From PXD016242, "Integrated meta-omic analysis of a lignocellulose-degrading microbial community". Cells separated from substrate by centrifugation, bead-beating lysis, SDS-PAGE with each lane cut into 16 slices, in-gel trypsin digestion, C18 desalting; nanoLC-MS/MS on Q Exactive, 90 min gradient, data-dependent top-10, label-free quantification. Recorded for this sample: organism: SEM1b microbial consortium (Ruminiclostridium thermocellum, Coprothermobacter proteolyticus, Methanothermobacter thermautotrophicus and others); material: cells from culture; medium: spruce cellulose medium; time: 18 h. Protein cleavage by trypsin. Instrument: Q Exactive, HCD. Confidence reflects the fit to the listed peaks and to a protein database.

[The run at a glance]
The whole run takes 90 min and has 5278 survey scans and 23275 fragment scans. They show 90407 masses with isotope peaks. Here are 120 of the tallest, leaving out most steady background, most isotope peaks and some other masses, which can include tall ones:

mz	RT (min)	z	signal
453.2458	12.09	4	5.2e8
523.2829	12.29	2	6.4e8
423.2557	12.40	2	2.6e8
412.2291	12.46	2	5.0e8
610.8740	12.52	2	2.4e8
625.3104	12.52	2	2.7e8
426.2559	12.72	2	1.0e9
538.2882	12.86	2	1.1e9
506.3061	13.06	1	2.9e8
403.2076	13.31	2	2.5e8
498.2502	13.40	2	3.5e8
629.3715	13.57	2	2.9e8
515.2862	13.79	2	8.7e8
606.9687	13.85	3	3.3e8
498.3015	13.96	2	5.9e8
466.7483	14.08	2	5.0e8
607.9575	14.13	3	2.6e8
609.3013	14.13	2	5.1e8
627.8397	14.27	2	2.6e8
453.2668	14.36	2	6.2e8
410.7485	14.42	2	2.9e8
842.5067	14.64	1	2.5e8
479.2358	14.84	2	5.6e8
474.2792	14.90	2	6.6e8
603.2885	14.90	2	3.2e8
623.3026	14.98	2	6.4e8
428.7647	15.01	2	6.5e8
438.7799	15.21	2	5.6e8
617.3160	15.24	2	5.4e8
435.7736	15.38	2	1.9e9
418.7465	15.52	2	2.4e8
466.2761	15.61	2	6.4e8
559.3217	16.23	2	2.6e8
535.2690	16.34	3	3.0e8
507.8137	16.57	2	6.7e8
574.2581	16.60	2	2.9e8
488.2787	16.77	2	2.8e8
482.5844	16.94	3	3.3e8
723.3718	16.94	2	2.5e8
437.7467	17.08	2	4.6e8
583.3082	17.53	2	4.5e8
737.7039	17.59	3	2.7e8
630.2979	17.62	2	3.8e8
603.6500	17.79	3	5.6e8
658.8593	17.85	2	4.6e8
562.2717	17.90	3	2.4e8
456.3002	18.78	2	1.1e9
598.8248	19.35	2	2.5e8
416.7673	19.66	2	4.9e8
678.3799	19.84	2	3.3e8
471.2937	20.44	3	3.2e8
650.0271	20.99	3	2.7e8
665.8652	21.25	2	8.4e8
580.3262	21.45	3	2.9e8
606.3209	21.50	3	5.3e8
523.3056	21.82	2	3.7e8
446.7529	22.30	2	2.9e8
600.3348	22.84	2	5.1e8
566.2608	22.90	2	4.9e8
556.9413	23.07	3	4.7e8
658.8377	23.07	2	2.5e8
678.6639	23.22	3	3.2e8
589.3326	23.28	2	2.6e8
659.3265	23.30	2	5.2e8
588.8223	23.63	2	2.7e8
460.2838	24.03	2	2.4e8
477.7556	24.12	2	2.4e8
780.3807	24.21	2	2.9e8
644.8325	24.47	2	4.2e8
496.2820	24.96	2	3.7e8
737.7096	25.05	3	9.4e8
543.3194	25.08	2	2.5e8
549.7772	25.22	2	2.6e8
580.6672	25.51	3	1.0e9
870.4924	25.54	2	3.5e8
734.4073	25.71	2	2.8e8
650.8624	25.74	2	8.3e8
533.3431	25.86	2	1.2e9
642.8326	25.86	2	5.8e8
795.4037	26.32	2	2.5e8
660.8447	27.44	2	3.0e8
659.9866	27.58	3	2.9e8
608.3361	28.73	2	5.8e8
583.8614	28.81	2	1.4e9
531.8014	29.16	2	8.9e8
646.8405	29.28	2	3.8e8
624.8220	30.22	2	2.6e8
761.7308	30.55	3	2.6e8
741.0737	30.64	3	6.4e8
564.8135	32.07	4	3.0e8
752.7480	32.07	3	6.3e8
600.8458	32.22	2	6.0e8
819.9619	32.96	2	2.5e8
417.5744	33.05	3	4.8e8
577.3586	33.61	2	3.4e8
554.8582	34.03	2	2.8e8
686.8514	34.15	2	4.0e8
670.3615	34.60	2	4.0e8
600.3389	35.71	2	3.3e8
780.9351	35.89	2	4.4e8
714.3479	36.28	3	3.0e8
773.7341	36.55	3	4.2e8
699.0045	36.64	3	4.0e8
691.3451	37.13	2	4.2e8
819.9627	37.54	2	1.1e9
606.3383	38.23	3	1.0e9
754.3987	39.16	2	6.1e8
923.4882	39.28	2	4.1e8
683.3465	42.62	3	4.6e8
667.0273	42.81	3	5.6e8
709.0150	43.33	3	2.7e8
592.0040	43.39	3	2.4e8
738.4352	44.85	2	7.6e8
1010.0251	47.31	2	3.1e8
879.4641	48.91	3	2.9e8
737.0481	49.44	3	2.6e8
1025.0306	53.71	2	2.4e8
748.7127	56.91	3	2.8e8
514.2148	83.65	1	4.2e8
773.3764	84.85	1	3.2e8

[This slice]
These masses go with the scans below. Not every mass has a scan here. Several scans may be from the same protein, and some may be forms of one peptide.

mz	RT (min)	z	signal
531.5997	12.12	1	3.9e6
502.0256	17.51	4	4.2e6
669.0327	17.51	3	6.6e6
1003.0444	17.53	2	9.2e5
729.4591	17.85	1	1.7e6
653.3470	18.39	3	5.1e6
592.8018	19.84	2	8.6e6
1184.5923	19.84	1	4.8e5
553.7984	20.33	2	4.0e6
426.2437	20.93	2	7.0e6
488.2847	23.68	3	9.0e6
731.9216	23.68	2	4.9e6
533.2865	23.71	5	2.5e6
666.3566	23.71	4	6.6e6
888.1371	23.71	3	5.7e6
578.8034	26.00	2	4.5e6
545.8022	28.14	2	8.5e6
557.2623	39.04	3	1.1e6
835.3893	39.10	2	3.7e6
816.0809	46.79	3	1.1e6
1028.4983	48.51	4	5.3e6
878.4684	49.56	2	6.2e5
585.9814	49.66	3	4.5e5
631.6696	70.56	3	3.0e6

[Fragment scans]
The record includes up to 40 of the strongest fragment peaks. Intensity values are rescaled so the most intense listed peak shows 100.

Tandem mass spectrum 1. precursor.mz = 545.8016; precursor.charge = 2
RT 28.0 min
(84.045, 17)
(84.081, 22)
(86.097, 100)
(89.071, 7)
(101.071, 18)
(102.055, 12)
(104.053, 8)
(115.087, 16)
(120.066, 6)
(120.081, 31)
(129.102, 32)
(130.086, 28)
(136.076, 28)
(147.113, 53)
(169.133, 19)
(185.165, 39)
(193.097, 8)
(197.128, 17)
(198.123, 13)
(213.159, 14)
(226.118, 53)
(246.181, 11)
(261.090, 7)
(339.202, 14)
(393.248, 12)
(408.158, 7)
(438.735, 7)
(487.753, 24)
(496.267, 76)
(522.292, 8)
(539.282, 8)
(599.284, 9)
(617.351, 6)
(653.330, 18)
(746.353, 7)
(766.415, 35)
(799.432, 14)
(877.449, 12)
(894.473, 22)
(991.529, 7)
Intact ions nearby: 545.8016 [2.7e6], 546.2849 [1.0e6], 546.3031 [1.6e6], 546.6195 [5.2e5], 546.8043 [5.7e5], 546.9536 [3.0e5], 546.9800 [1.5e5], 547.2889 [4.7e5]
Peak identities: 147.113 is y1+ +K | 246.181 is y2+ +V | 393.248 is y3+ +F | 522.292 is y4+ +E | 653.330 is y5+ +M | 766.415 is y6+ +L | 894.473 is y7+ +Q | 991.529 is y8+ +P | 496.267 is y8++ | 197.128 is b2+ +VP | 129.102 is y1-H2O+ | 130.086 is y1-NH3+ | 877.449 is y7-NH3+ | 438.735 is y7-H2O++ | 487.753 is y8-NH3++ | 169.133 is a2+ | 198.123 is int(PQ-CO) | 226.118 is int(PQ) | 261.090 is int(ME) | 339.202 is int(PQL) | 408.158 is int(MEF) | 599.284 is int(PQLME) | 746.353 is int(PQLMEF) | 84.045 is immonium E-H2O | 84.081 is immonium K-NH3 | 86.097 is immonium L/I | 101.071 is immonium Q | 102.055 is immonium E | 104.053 is immonium M | 120.081 is immonium F
Suggested sequence: VPQLMEFVK
Assignment confidence: high, 99%
Source protein: Riboflavin biosynthesis protein RibBA (ribBA, A3DBL8, Acetivibrio thermocellus)

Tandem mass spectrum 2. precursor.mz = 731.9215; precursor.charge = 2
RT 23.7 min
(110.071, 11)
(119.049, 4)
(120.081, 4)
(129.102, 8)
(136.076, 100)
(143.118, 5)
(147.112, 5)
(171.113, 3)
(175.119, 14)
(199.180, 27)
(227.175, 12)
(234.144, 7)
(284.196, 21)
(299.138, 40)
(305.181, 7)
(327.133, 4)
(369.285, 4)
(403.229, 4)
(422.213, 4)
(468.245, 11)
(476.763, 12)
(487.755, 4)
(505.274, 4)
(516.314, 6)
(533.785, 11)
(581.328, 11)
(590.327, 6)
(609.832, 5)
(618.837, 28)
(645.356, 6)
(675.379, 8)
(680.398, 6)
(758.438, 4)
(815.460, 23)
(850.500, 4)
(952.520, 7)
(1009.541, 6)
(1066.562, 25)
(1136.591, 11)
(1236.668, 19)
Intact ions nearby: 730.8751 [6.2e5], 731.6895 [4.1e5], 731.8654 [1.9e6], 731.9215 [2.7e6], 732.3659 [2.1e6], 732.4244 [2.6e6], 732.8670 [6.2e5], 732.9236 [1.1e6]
Peak identities: 175.119 is y1+ +R | 403.229 is y3+ +VE | 516.314 is y4+ +I | 645.356 is y5+ +E | 758.438 is y6+ +L | 815.460 is y7+ +G | 952.520 is y8+ +H | 476.763 is y8++ | 1009.541 is y9+ +G | 505.274 is y9++ | 1066.562 is y10+ +G | 533.785 is y10++ | 590.327 is y11++ +L | 1236.668 is y12+ +G | 618.837 is y12++ | 675.379 is y13++ +I | 227.175 is b2+ +LI | 284.196 is b3+ +G | 581.328 is y11-H2O++ | 609.832 is y12-H2O++ | 199.180 is a2+ | 143.118 is int(IG-CO) | 171.113 is int(IG) | 110.071 is immonium H
Suggested sequence: LIGLGGHGLEIVER
Assignment confidence: high, 99%
Source protein: Riboflavin biosynthesis protein RibBA (ribBA, A3DBL8, Acetivibrio thermocellus)

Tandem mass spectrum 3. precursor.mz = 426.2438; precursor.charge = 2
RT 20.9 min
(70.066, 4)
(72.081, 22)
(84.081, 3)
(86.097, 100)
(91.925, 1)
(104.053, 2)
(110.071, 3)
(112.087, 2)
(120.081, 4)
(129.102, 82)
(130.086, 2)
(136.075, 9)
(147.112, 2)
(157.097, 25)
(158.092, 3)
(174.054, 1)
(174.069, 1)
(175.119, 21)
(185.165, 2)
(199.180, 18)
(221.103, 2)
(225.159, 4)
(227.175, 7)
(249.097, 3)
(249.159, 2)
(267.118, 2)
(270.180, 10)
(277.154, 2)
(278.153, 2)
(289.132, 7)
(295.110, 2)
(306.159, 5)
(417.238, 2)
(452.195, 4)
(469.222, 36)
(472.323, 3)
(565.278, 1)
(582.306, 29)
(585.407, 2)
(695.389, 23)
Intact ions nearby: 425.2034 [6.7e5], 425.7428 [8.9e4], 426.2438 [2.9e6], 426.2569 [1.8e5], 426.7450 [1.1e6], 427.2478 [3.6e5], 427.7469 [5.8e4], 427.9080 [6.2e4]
Peak identities: 175.119 is y1+ +R | 306.159 is y2+ +M | 469.222 is y3+ +Y | 582.306 is y4+ +L | 695.389 is y5+ +L | 157.097 is b2+ +GV | 270.180 is b3+ +L | 158.092 is y1-NH3+ | 289.132 is y2-NH3+ | 452.195 is y3-NH3+ | 565.278 is y4-NH3+ | 129.102 is a2+ | 417.238 is precursor-H2O++ | 199.180 is int(LL-CO) | 227.175 is int(LL) | 249.159 is int(LY-CO) | 267.118 is int(YM-CO) | 277.154 is int(LY) | 295.110 is int(YM) | 72.081 is immonium V | 86.097 is immonium L/I | 104.053 is immonium M | 112.087 is immonium R-NH3 | 136.075 is immonium Y
Suggested sequence: GVLLYMR
Assignment confidence: high, 99%
Source protein: Riboflavin biosynthesis protein RibBA (ribBA, A3DBL8, Acetivibrio thermocellus)

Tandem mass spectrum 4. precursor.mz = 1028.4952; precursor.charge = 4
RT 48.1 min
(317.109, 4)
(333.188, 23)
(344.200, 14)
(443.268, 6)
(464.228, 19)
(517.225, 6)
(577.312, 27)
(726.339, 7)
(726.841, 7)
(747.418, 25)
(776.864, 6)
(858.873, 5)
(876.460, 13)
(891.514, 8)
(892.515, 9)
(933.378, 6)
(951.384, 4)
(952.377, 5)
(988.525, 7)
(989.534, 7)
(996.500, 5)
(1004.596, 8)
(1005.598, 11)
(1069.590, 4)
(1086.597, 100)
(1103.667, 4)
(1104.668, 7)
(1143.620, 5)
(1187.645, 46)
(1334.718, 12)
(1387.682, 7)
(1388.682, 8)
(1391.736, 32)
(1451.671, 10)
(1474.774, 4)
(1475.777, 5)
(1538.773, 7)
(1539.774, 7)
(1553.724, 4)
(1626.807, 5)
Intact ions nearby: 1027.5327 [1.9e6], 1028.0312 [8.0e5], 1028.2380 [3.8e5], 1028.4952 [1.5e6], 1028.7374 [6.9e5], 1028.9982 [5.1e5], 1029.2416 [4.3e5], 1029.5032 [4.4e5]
Peak identities: 1451.671 is y12+ | 726.339 is y12++ | 776.864 is y13++ +T | 344.200 is b3+ +MIV | 443.268 is b4+ +V | 858.873 is b15++ | 1387.682 is y12-CH4SO+ | 726.841 is y12++ iso1 | 1388.682 is y12-CH4SO+ iso1
Suggested sequence: MIVVVDDEDRENEGDLLMAAELVTPEHINFM[Oxidation]ATYGR picked at isotope +2
Assignment confidence: low, 55%
Source protein: Riboflavin biosynthesis protein RibBA (ribBA, A3DBL8, Acetivibrio thermocellus), if the peptide is right

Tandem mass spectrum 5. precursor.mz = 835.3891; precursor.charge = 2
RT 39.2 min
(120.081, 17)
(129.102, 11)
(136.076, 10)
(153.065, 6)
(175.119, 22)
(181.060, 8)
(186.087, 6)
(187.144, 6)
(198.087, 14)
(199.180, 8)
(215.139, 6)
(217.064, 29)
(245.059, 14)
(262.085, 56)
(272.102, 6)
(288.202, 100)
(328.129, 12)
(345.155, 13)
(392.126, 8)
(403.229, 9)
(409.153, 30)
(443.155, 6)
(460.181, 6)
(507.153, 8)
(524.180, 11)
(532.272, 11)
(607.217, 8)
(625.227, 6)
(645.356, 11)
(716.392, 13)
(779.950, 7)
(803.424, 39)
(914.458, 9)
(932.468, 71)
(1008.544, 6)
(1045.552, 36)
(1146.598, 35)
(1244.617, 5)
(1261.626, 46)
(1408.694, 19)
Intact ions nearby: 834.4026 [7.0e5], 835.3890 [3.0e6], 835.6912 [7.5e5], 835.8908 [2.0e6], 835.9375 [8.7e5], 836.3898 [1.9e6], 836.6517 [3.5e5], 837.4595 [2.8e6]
Peak identities: 175.119 is y1+ +R | 288.202 is y2+ +I | 403.229 is y3+ +D | 532.272 is y4+ +E | 645.356 is y5+ +I | 716.392 is y6+ +A | 803.424 is y7+ +S | 932.468 is y8+ +E | 1045.552 is y9+ +I | 1146.598 is y10+ +T | 1261.626 is y11+ +D | 1408.694 is y12+ +F | 262.085 is b2+ +M[Oxidation]N | 409.153 is b3+ +F | 524.180 is b4+ +D | 625.227 is b5+ +T | 914.458 is y8-H2O+ | 198.087 is b2-CH4SO+ | 245.059 is b2-NH3+ | 345.155 is b3-CH4SO+ | 392.126 is b3-NH3+ | 460.181 is b4-CH4SO+ | 507.153 is b4-NH3+ | 607.217 is b5-H2O+ | 187.144 is int(TI-CO) | 215.139 is int(TI) | 120.081 is immonium F
Suggested sequence: M[Oxidation]NFDTIESAIEDIR
Assignment confidence: high, 99%
Source protein: Riboflavin biosynthesis protein RibBA (ribBA, A3DBL8, Acetivibrio thermocellus)

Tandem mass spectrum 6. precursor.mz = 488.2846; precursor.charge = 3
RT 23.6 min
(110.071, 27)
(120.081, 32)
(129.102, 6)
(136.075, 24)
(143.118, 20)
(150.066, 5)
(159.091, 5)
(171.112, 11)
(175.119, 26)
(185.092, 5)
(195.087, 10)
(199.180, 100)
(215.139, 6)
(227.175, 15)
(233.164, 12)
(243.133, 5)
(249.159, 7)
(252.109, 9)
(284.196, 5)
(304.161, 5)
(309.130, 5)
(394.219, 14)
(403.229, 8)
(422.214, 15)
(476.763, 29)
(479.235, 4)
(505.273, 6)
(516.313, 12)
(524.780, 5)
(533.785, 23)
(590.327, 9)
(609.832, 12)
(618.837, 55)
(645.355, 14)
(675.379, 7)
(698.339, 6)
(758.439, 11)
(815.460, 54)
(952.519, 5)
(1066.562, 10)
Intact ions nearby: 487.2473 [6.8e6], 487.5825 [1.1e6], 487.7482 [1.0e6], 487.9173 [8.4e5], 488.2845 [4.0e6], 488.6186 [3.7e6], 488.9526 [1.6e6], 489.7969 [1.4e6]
Same neutral mass as scan 2, at another charge and at about the same time. Recurring here: scan 2's y8+, y8++, y9++, y10+, y10++, y11++, y12++ and y13++.
Peak identities: 175.119 is y1+ +R | 304.161 is y2+ +E | 403.229 is y3+ +V | 516.313 is y4+ +I | 645.355 is y5+ +E | 758.439 is y6+ +L | 815.460 is y7+ +G | 952.519 is y8+ +H | 476.763 is y8++ | 505.273 is y9++ +G | 1066.562 is y10+ +G | 533.785 is y10++ | 590.327 is y11++ +L | 618.837 is y12++ +G | 675.379 is y13++ +I | 227.175 is b2+ +LI | 284.196 is b3+ +G | 524.780 is y10-H2O++ | 609.832 is y12-H2O++ | 199.180 is a2+ | 143.118 is int(IG-CO) | 171.112 is int(IG) | 195.087 is int(GH) | 215.139 is int(LE-CO) | 243.133 is int(LE) | 252.109 is int(GGH) | 309.130 is int(GGHG) | 110.071 is immonium H
Suggested sequence: LIGLGGHGLEIVER
Assignment confidence: high, 99%
Source protein: Riboflavin biosynthesis protein RibBA (ribBA, A3DBL8, Acetivibrio thermocellus)

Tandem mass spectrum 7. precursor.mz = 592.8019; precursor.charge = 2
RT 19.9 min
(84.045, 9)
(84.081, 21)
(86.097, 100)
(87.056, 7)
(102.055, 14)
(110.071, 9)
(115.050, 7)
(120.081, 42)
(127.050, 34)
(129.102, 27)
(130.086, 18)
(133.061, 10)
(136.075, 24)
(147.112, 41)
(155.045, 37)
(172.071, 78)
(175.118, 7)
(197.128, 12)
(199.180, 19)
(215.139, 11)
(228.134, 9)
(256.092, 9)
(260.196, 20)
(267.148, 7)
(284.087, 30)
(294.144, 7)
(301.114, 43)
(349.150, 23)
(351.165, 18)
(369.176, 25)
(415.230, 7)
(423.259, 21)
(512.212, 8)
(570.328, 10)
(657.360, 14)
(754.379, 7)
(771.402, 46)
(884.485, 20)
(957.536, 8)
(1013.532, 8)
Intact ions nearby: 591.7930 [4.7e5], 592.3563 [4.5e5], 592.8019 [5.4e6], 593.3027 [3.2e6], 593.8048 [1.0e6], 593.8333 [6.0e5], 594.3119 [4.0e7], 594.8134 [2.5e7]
Peak identities: 147.112 is y1+ +K | 260.196 is y2+ +L | 423.259 is y3+ +Y | 570.328 is y4+ +F | 657.360 is y5+ +S | 771.402 is y6+ +N | 884.485 is y7+ +I | 1013.532 is y8+ +E | 172.071 is b2+ +GN | 301.114 is b3+ +E | 129.102 is y1-H2O+ | 130.086 is y1-NH3+ | 754.379 is y6-NH3+ | 155.045 is b2-NH3+ | 284.087 is b3-NH3+ | 228.134 is int(IN) | 349.150 is int(NSF) | 512.212 is int(NSFY) | 84.045 is immonium E-H2O | 84.081 is immonium K-NH3 | 86.097 is immonium L/I | 87.056 is immonium N | 102.055 is immonium E | 120.081 is immonium F | 136.075 is immonium Y
Suggested sequence: GNEINSFYLK
Assignment confidence: high, 99%
Source protein: Riboflavin biosynthesis protein RibBA (ribBA, A3DBL8, Acetivibrio thermocellus)

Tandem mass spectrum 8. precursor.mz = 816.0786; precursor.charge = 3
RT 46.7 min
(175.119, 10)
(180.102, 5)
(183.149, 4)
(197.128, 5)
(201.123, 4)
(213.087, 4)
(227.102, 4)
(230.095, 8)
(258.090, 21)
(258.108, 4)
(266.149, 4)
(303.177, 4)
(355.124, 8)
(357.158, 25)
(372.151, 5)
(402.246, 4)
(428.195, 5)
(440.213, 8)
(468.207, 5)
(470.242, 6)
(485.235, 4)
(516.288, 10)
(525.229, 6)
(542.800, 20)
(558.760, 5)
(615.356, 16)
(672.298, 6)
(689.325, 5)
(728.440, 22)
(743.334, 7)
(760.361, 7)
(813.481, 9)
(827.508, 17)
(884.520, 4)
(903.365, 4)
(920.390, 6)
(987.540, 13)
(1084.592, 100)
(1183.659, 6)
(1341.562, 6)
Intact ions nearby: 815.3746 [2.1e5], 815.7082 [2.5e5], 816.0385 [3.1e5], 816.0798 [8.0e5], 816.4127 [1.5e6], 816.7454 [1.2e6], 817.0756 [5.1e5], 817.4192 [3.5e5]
Peak identities: 175.119 is y1+ +R | 303.177 is y2+ +Q | 402.246 is y3+ +V | 516.288 is y4+ +N | 615.356 is y5+ +V | 987.540 is y8+ +C[Propionamide]VV | 1084.592 is y9+ +P | 542.800 is y9++ | 1183.659 is y10+ +V | 258.108 is b2+ +QE | 372.151 is b3+ +N | 485.235 is b4+ +I | 689.325 is b6+ +GF | 760.361 is b7+ +A | 920.390 is b8+ +C[Carbamidomethyl] | 355.124 is b3-NH3+ | 468.207 is b4-NH3+ | 525.229 is b5-NH3+ | 672.298 is b6-NH3+ | 743.334 is b7-NH3+ | 903.365 is b8-NH3+ | 197.128 is int(VP) | 470.242 is int(VPC[Propionamide]V)
Suggested sequence: QENIGFAC[Carbamidomethyl]LTEVPC[Propionamide]VVVNVQR
Assignment confidence: medium, 70%
Source protein: 2-oxoglutarate synthase subunit KorA (korA, F4LUB7, Tepidanaerobacter acetatoxydans), if the peptide is right

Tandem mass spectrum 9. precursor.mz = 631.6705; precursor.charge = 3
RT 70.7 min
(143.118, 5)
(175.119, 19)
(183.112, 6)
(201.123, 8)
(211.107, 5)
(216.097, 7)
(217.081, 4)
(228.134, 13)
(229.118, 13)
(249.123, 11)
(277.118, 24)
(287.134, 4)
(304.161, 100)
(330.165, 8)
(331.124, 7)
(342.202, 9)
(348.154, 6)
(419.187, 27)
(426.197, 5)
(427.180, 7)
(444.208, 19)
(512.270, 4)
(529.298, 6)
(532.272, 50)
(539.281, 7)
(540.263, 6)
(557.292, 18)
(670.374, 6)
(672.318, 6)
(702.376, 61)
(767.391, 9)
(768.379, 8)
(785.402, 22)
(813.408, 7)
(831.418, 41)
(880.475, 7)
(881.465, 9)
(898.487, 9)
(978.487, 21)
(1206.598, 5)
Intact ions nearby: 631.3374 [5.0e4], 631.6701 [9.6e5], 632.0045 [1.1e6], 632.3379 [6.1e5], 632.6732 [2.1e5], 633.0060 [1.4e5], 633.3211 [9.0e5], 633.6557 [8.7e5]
Peak identities: no ion series assigned
Suggested sequence: no confident match

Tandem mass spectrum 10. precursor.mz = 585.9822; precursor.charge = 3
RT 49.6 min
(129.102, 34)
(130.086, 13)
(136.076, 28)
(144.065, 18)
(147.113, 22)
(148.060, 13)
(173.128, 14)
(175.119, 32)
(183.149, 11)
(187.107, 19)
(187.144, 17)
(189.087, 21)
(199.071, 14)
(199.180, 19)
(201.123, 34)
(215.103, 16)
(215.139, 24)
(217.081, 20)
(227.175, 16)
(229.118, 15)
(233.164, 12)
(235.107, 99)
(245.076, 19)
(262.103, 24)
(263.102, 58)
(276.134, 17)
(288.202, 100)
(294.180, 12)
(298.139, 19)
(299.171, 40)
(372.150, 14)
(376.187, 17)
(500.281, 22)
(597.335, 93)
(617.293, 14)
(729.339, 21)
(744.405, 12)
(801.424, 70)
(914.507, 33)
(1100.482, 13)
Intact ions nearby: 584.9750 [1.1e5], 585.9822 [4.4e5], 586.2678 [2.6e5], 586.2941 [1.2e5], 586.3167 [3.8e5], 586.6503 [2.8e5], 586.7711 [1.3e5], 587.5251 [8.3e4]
Peak identities: 175.119 is y1+ +R | 288.202 is y2+ +L | 500.281 is y4+ +PD | 597.335 is y5+ +P | 299.171 is y5++ | 744.405 is y6+ +F | 801.424 is y7+ +G | 914.507 is y8+ +L | 217.081 is b2+ +DT | 729.339 is b7+ | 199.071 is b2-H2O+ | 298.139 is b3-H2O+ | 189.087 is a2+ | 173.128 is int(TV-CO) | 199.180 is int(LL-CO) | 201.123 is int(TV) | 227.175 is int(LL) | 229.118 is int(VE)
Suggested sequence: DTVEANVLLGFPPDLR
Assignment confidence: high, 99%
Source protein: Riboflavin biosynthesis protein RibBA (ribBA, A3DBL8, Acetivibrio thermocellus)

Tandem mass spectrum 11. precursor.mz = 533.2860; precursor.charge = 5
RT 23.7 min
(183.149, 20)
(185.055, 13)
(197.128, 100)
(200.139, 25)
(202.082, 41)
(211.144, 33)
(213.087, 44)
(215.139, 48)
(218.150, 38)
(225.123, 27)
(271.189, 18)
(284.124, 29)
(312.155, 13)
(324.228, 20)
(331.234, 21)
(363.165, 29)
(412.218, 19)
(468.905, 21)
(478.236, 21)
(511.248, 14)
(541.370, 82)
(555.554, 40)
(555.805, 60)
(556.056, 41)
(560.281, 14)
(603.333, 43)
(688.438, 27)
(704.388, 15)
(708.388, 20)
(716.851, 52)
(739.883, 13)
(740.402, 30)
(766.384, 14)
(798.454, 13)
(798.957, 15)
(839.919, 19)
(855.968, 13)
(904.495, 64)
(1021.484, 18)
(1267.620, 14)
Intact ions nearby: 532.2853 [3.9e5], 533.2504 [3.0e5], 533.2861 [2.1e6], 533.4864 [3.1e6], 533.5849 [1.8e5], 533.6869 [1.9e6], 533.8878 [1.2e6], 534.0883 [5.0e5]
Peak identities: 218.150 is y2+ +AK | 331.234 is y3+ +I | 541.370 is y5+ +PL | 271.189 is y5++ | 688.438 is y6+ +F | 798.454 is y14++ | 855.968 is y15++ +D | 904.495 is y16++ +P | 603.333 is y16+++ | 740.402 is y20+++ | 200.139 is y2-H2O+ | 225.123 is b2-H2O+ | 312.155 is b3-H2O+ | 215.139 is a2+ | 284.124 is int(PDA) | 324.228 is int(PLI) | 412.218 is int(LSNP) | 798.957 is y14++ iso1
Suggested sequence: ELSNPDAKPDDFVRPGHVFPLIAK
Assignment confidence: fairly high, 90%
Source protein: Riboflavin biosynthesis protein RibBA (ribBA, A3DBL8, Acetivibrio thermocellus)

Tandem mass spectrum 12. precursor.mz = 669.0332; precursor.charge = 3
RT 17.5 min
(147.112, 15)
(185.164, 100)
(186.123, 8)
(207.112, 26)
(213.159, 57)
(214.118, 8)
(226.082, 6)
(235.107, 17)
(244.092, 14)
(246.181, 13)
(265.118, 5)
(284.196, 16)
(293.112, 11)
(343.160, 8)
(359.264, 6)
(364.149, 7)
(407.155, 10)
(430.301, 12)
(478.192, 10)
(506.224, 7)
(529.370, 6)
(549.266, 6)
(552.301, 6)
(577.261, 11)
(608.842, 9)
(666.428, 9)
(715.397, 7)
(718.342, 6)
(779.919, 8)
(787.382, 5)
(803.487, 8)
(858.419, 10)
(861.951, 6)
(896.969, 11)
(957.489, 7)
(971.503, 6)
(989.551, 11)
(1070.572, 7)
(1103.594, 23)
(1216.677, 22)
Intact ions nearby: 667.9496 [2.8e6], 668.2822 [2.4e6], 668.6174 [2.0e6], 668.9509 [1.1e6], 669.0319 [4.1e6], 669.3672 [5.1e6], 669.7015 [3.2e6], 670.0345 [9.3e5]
Peak identities: 147.112 is y1+ +K | 246.181 is y2+ +V | 359.264 is y3+ +L | 430.301 is y4+ +A | 529.370 is y5+ +V | 666.428 is y6+ +H | 803.487 is y7+ +H | 989.551 is y9+ +GE | 1103.594 is y10+ +N | 552.301 is y10++ | 1216.677 is y11+ +I | 608.842 is y11++ | 715.397 is y13++ +NV | 779.919 is y14++ +E | 896.969 is y16++ +AY | 213.159 is b2+ +IV | 284.196 is b3+ +A | 185.164 is a2+ | 186.123 is int(NV-CO) | 207.112 is int(AY-CO) | 214.118 is int(NV) | 226.082 is int(EN-H2O) | 235.107 is int(AY) | 244.092 is int(EN) | 265.118 is int(YE-CO) | 293.112 is int(YE) | 343.160 is int(ENV) | 364.149 is int(AYE) | 407.155 is int(YEN) | 478.192 is int(AYEN) | 506.224 is int(YENV)
Suggested sequence: IVAYENVINGEHHVALVK
Assignment confidence: high, 99%
Source protein: Riboflavin biosynthesis protein RibBA (ribBA, A3DBL8, Acetivibrio thermocellus)

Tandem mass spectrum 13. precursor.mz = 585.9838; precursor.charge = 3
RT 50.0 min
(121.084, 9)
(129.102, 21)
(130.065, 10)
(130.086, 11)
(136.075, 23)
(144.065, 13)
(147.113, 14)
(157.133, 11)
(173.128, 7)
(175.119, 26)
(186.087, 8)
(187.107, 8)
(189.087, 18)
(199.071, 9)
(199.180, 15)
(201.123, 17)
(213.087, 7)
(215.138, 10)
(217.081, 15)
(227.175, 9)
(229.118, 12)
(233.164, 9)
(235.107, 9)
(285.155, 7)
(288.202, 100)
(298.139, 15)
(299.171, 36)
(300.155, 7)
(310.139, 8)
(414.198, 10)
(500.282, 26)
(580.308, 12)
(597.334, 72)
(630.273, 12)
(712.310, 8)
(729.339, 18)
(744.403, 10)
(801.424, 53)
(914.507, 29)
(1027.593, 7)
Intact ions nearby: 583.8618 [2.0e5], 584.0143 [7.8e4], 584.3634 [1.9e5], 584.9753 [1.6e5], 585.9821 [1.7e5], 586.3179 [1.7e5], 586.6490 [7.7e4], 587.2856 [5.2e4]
The same precursor as scan 10 and at about the same time. The peaks in common include that scan's y1+, y2+, y4+, y5+, y5++, y6+, y7+ and y8+.
Peak identities: 175.119 is y1+ +R | 288.202 is y2+ +L | 500.282 is y4+ +PD | 597.334 is y5+ +P | 299.171 is y5++ | 744.403 is y6+ +F | 801.424 is y7+ +G | 914.507 is y8+ +L | 1027.593 is y9+ +L | 217.081 is b2+ +DT | 630.273 is b6+ | 729.339 is b7+ +V | 199.071 is b2-H2O+ | 298.139 is b3-H2O+ | 712.310 is b7-NH3+ | 189.087 is a2+ | 580.308 is precursor-NH3+++ | 173.128 is int(TV-CO) | 186.087 is int(AN) | 199.180 is int(LL-CO) | 201.123 is int(TV) | 213.087 is int(PD) | 227.175 is int(LL) | 229.118 is int(VE) | 285.155 is int(ANV) | 300.155 is int(VEA) | 310.139 is int(PPD) | 414.198 is int(VEAN)
Suggested sequence: DTVEANVLLGFPPDLR
Assignment confidence: fairly high, 90%
Source protein: Riboflavin biosynthesis protein RibBA (ribBA, A3DBL8, Acetivibrio thermocellus)

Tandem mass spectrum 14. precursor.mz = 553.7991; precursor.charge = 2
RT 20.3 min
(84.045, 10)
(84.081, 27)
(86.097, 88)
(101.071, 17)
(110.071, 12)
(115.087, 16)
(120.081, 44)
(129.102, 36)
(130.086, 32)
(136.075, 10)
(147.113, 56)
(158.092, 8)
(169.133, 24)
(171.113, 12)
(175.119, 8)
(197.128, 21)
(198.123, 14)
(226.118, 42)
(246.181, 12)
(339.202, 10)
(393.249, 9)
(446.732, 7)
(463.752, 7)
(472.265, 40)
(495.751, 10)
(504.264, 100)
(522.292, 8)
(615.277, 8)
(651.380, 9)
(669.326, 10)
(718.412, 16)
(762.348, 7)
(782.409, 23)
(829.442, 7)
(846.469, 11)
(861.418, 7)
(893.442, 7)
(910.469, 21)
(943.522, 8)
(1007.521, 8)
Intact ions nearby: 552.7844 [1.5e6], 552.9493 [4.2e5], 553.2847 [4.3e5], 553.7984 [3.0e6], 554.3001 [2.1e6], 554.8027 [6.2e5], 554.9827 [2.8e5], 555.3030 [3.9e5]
Compared with scan 1, this peptide measures about 15.99 Da heavier. Shared peaks include scan 1's b2+, y1+, y2+, y3+ and y4+. Moved by the same mass, divided by the ion's charge: scan 1's y5+ to 669.326, y6+ to 782.409, y7+ to 910.469, y8+ to 1007.521, y8++ to 504.264.
Peak identities: 147.113 is y1+ +K | 246.181 is y2+ +V | 393.249 is y3+ +F | 522.292 is y4+ +E | 669.326 is y5+ +M[Oxidation] | 782.409 is y6+ +L | 910.469 is y7+ +Q | 1007.521 is y8+ +P | 504.264 is y8++ | 197.128 is b2+ +VP | 861.418 is b7+ | 129.102 is y1-H2O+ | 130.086 is y1-NH3+ | 718.412 is y6-CH4SO+ | 846.469 is y7-CH4SO+ | 893.442 is y7-NH3+ | 446.732 is y7-H2O++ | 943.522 is y8-CH4SO+ | 472.265 is y8-CH4SO++ | 495.751 is y8-NH3++ | 169.133 is a2+ | 198.123 is int(PQ-CO) | 226.118 is int(PQ) | 339.202 is int(PQL) | 615.277 is int(PQLM[Oxidation]E) | 762.348 is int(PQLM[Oxidation]EF) | 84.045 is immonium E-H2O | 84.081 is immonium K-NH3 | 86.097 is immonium L/I | 101.071 is immonium Q | 120.081 is immonium F
Suggested sequence: VPQLM[Oxidation]EFVK
Assignment confidence: high, 99%
Source protein: Riboflavin biosynthesis protein RibBA (ribBA, A3DBL8, Acetivibrio thermocellus)

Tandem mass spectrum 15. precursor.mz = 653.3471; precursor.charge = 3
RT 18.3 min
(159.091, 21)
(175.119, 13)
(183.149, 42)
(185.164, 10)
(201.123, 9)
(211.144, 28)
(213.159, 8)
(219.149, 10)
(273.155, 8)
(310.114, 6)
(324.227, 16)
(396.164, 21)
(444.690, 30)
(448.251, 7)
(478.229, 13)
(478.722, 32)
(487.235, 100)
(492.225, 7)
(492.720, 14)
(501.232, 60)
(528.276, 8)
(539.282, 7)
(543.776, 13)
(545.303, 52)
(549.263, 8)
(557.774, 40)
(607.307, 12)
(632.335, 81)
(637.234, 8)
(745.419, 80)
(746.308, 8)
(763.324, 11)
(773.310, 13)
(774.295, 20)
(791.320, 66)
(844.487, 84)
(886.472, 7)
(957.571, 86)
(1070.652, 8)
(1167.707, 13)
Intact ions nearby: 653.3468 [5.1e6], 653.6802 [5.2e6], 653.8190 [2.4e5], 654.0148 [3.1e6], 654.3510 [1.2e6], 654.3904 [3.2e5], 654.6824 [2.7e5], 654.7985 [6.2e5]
Peak identities: 175.119 is y1+ +R | 448.251 is y4+ +SSV | 545.303 is y5+ +P | 273.155 is y5++ | 632.335 is y6+ +S | 745.419 is y7+ +I | 844.487 is y8+ +V | 957.571 is y9+ +I | 1070.652 is y10+ +I | 1167.707 is y11+ +P | 886.472 is y17++ | 791.320 is b7+ | 396.164 is b7++ | 444.690 is b8++ +P | 501.232 is b9++ +I | 557.774 is b10++ +I | 607.307 is b11++ +V | 528.276 is y5-NH3+ | 773.310 is b7-H2O+ | 492.225 is b9-H2O++ | 763.324 is a7+ | 183.149 is int(PI-CO) | 185.164 is int(IV-CO) | 201.123 is int(IS) | 211.144 is int(PI) | 213.159 is int(IV) | 310.114 is int(HGD) | 324.227 is int(PII) | 159.091 is immonium W
Suggested sequence: WGTHGDHPIIVISPSSVR
Assignment confidence: high, 99%
Source protein: 2-oxoglutarate synthase subunit KorA (korA, F4LUB7, Tepidanaerobacter acetatoxydans)

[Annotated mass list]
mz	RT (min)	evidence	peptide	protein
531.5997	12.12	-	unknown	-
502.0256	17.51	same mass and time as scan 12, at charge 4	IVAYENVINGEHHVALVK	ribBA
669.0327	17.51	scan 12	IVAYENVINGEHHVALVK	ribBA
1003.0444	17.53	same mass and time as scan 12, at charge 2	IVAYENVINGEHHVALVK	ribBA
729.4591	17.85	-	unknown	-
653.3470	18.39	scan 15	WGTHGDHPIIVISPSSVR	korA
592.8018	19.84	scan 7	GNEINSFYLK	ribBA
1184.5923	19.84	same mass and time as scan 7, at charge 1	GNEINSFYLK	ribBA
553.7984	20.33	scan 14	VPQLM[Oxidation]EFVK	ribBA
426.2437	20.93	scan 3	GVLLYMR	ribBA
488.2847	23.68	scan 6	LIGLGGHGLEIVER	ribBA
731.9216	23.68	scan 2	LIGLGGHGLEIVER	ribBA
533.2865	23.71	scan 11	ELSNPDAKPDDFVRPGHVFPLIAK	ribBA
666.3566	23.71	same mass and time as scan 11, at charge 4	ELSNPDAKPDDFVRPGHVFPLIAK	ribBA
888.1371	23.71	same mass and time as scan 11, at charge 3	ELSNPDAKPDDFVRPGHVFPLIAK	ribBA
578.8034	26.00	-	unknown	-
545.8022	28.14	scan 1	VPQLMEFVK	ribBA
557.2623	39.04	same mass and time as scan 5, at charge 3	M[Oxidation]NFDTIESAIEDIR	ribBA
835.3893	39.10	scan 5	M[Oxidation]NFDTIESAIEDIR	ribBA
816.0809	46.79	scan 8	QENIGFAC[Carbamidomethyl]LTEVPC[Propionamide]VVVNVQR (uncertain)	korA, if the peptide is right
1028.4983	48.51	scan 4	MIVVVDDEDRENEGDLLMAAELVTPEHINFM[Oxidation]ATYGR picked at isotope +2 (uncertain)	ribBA, if the peptide is right
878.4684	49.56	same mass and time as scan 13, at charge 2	DTVEANVLLGFPPDLR	ribBA
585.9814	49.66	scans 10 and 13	DTVEANVLLGFPPDLR	ribBA
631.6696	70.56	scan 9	unknown	-

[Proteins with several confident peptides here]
- Scans 1, 2, 3, 5, 6, 7, 10, 11, 12, 13 and 14: 8 peptides of Riboflavin biosynthesis protein RibBA (ribBA, A3DBL8, Acetivibrio thermocellus). These scans cover residues 1-14, 109-132, 174-182, 222-239, 287-293, 316-331, 358-371 and 378-387 of its 413 residues. Scan 4 may belong here too.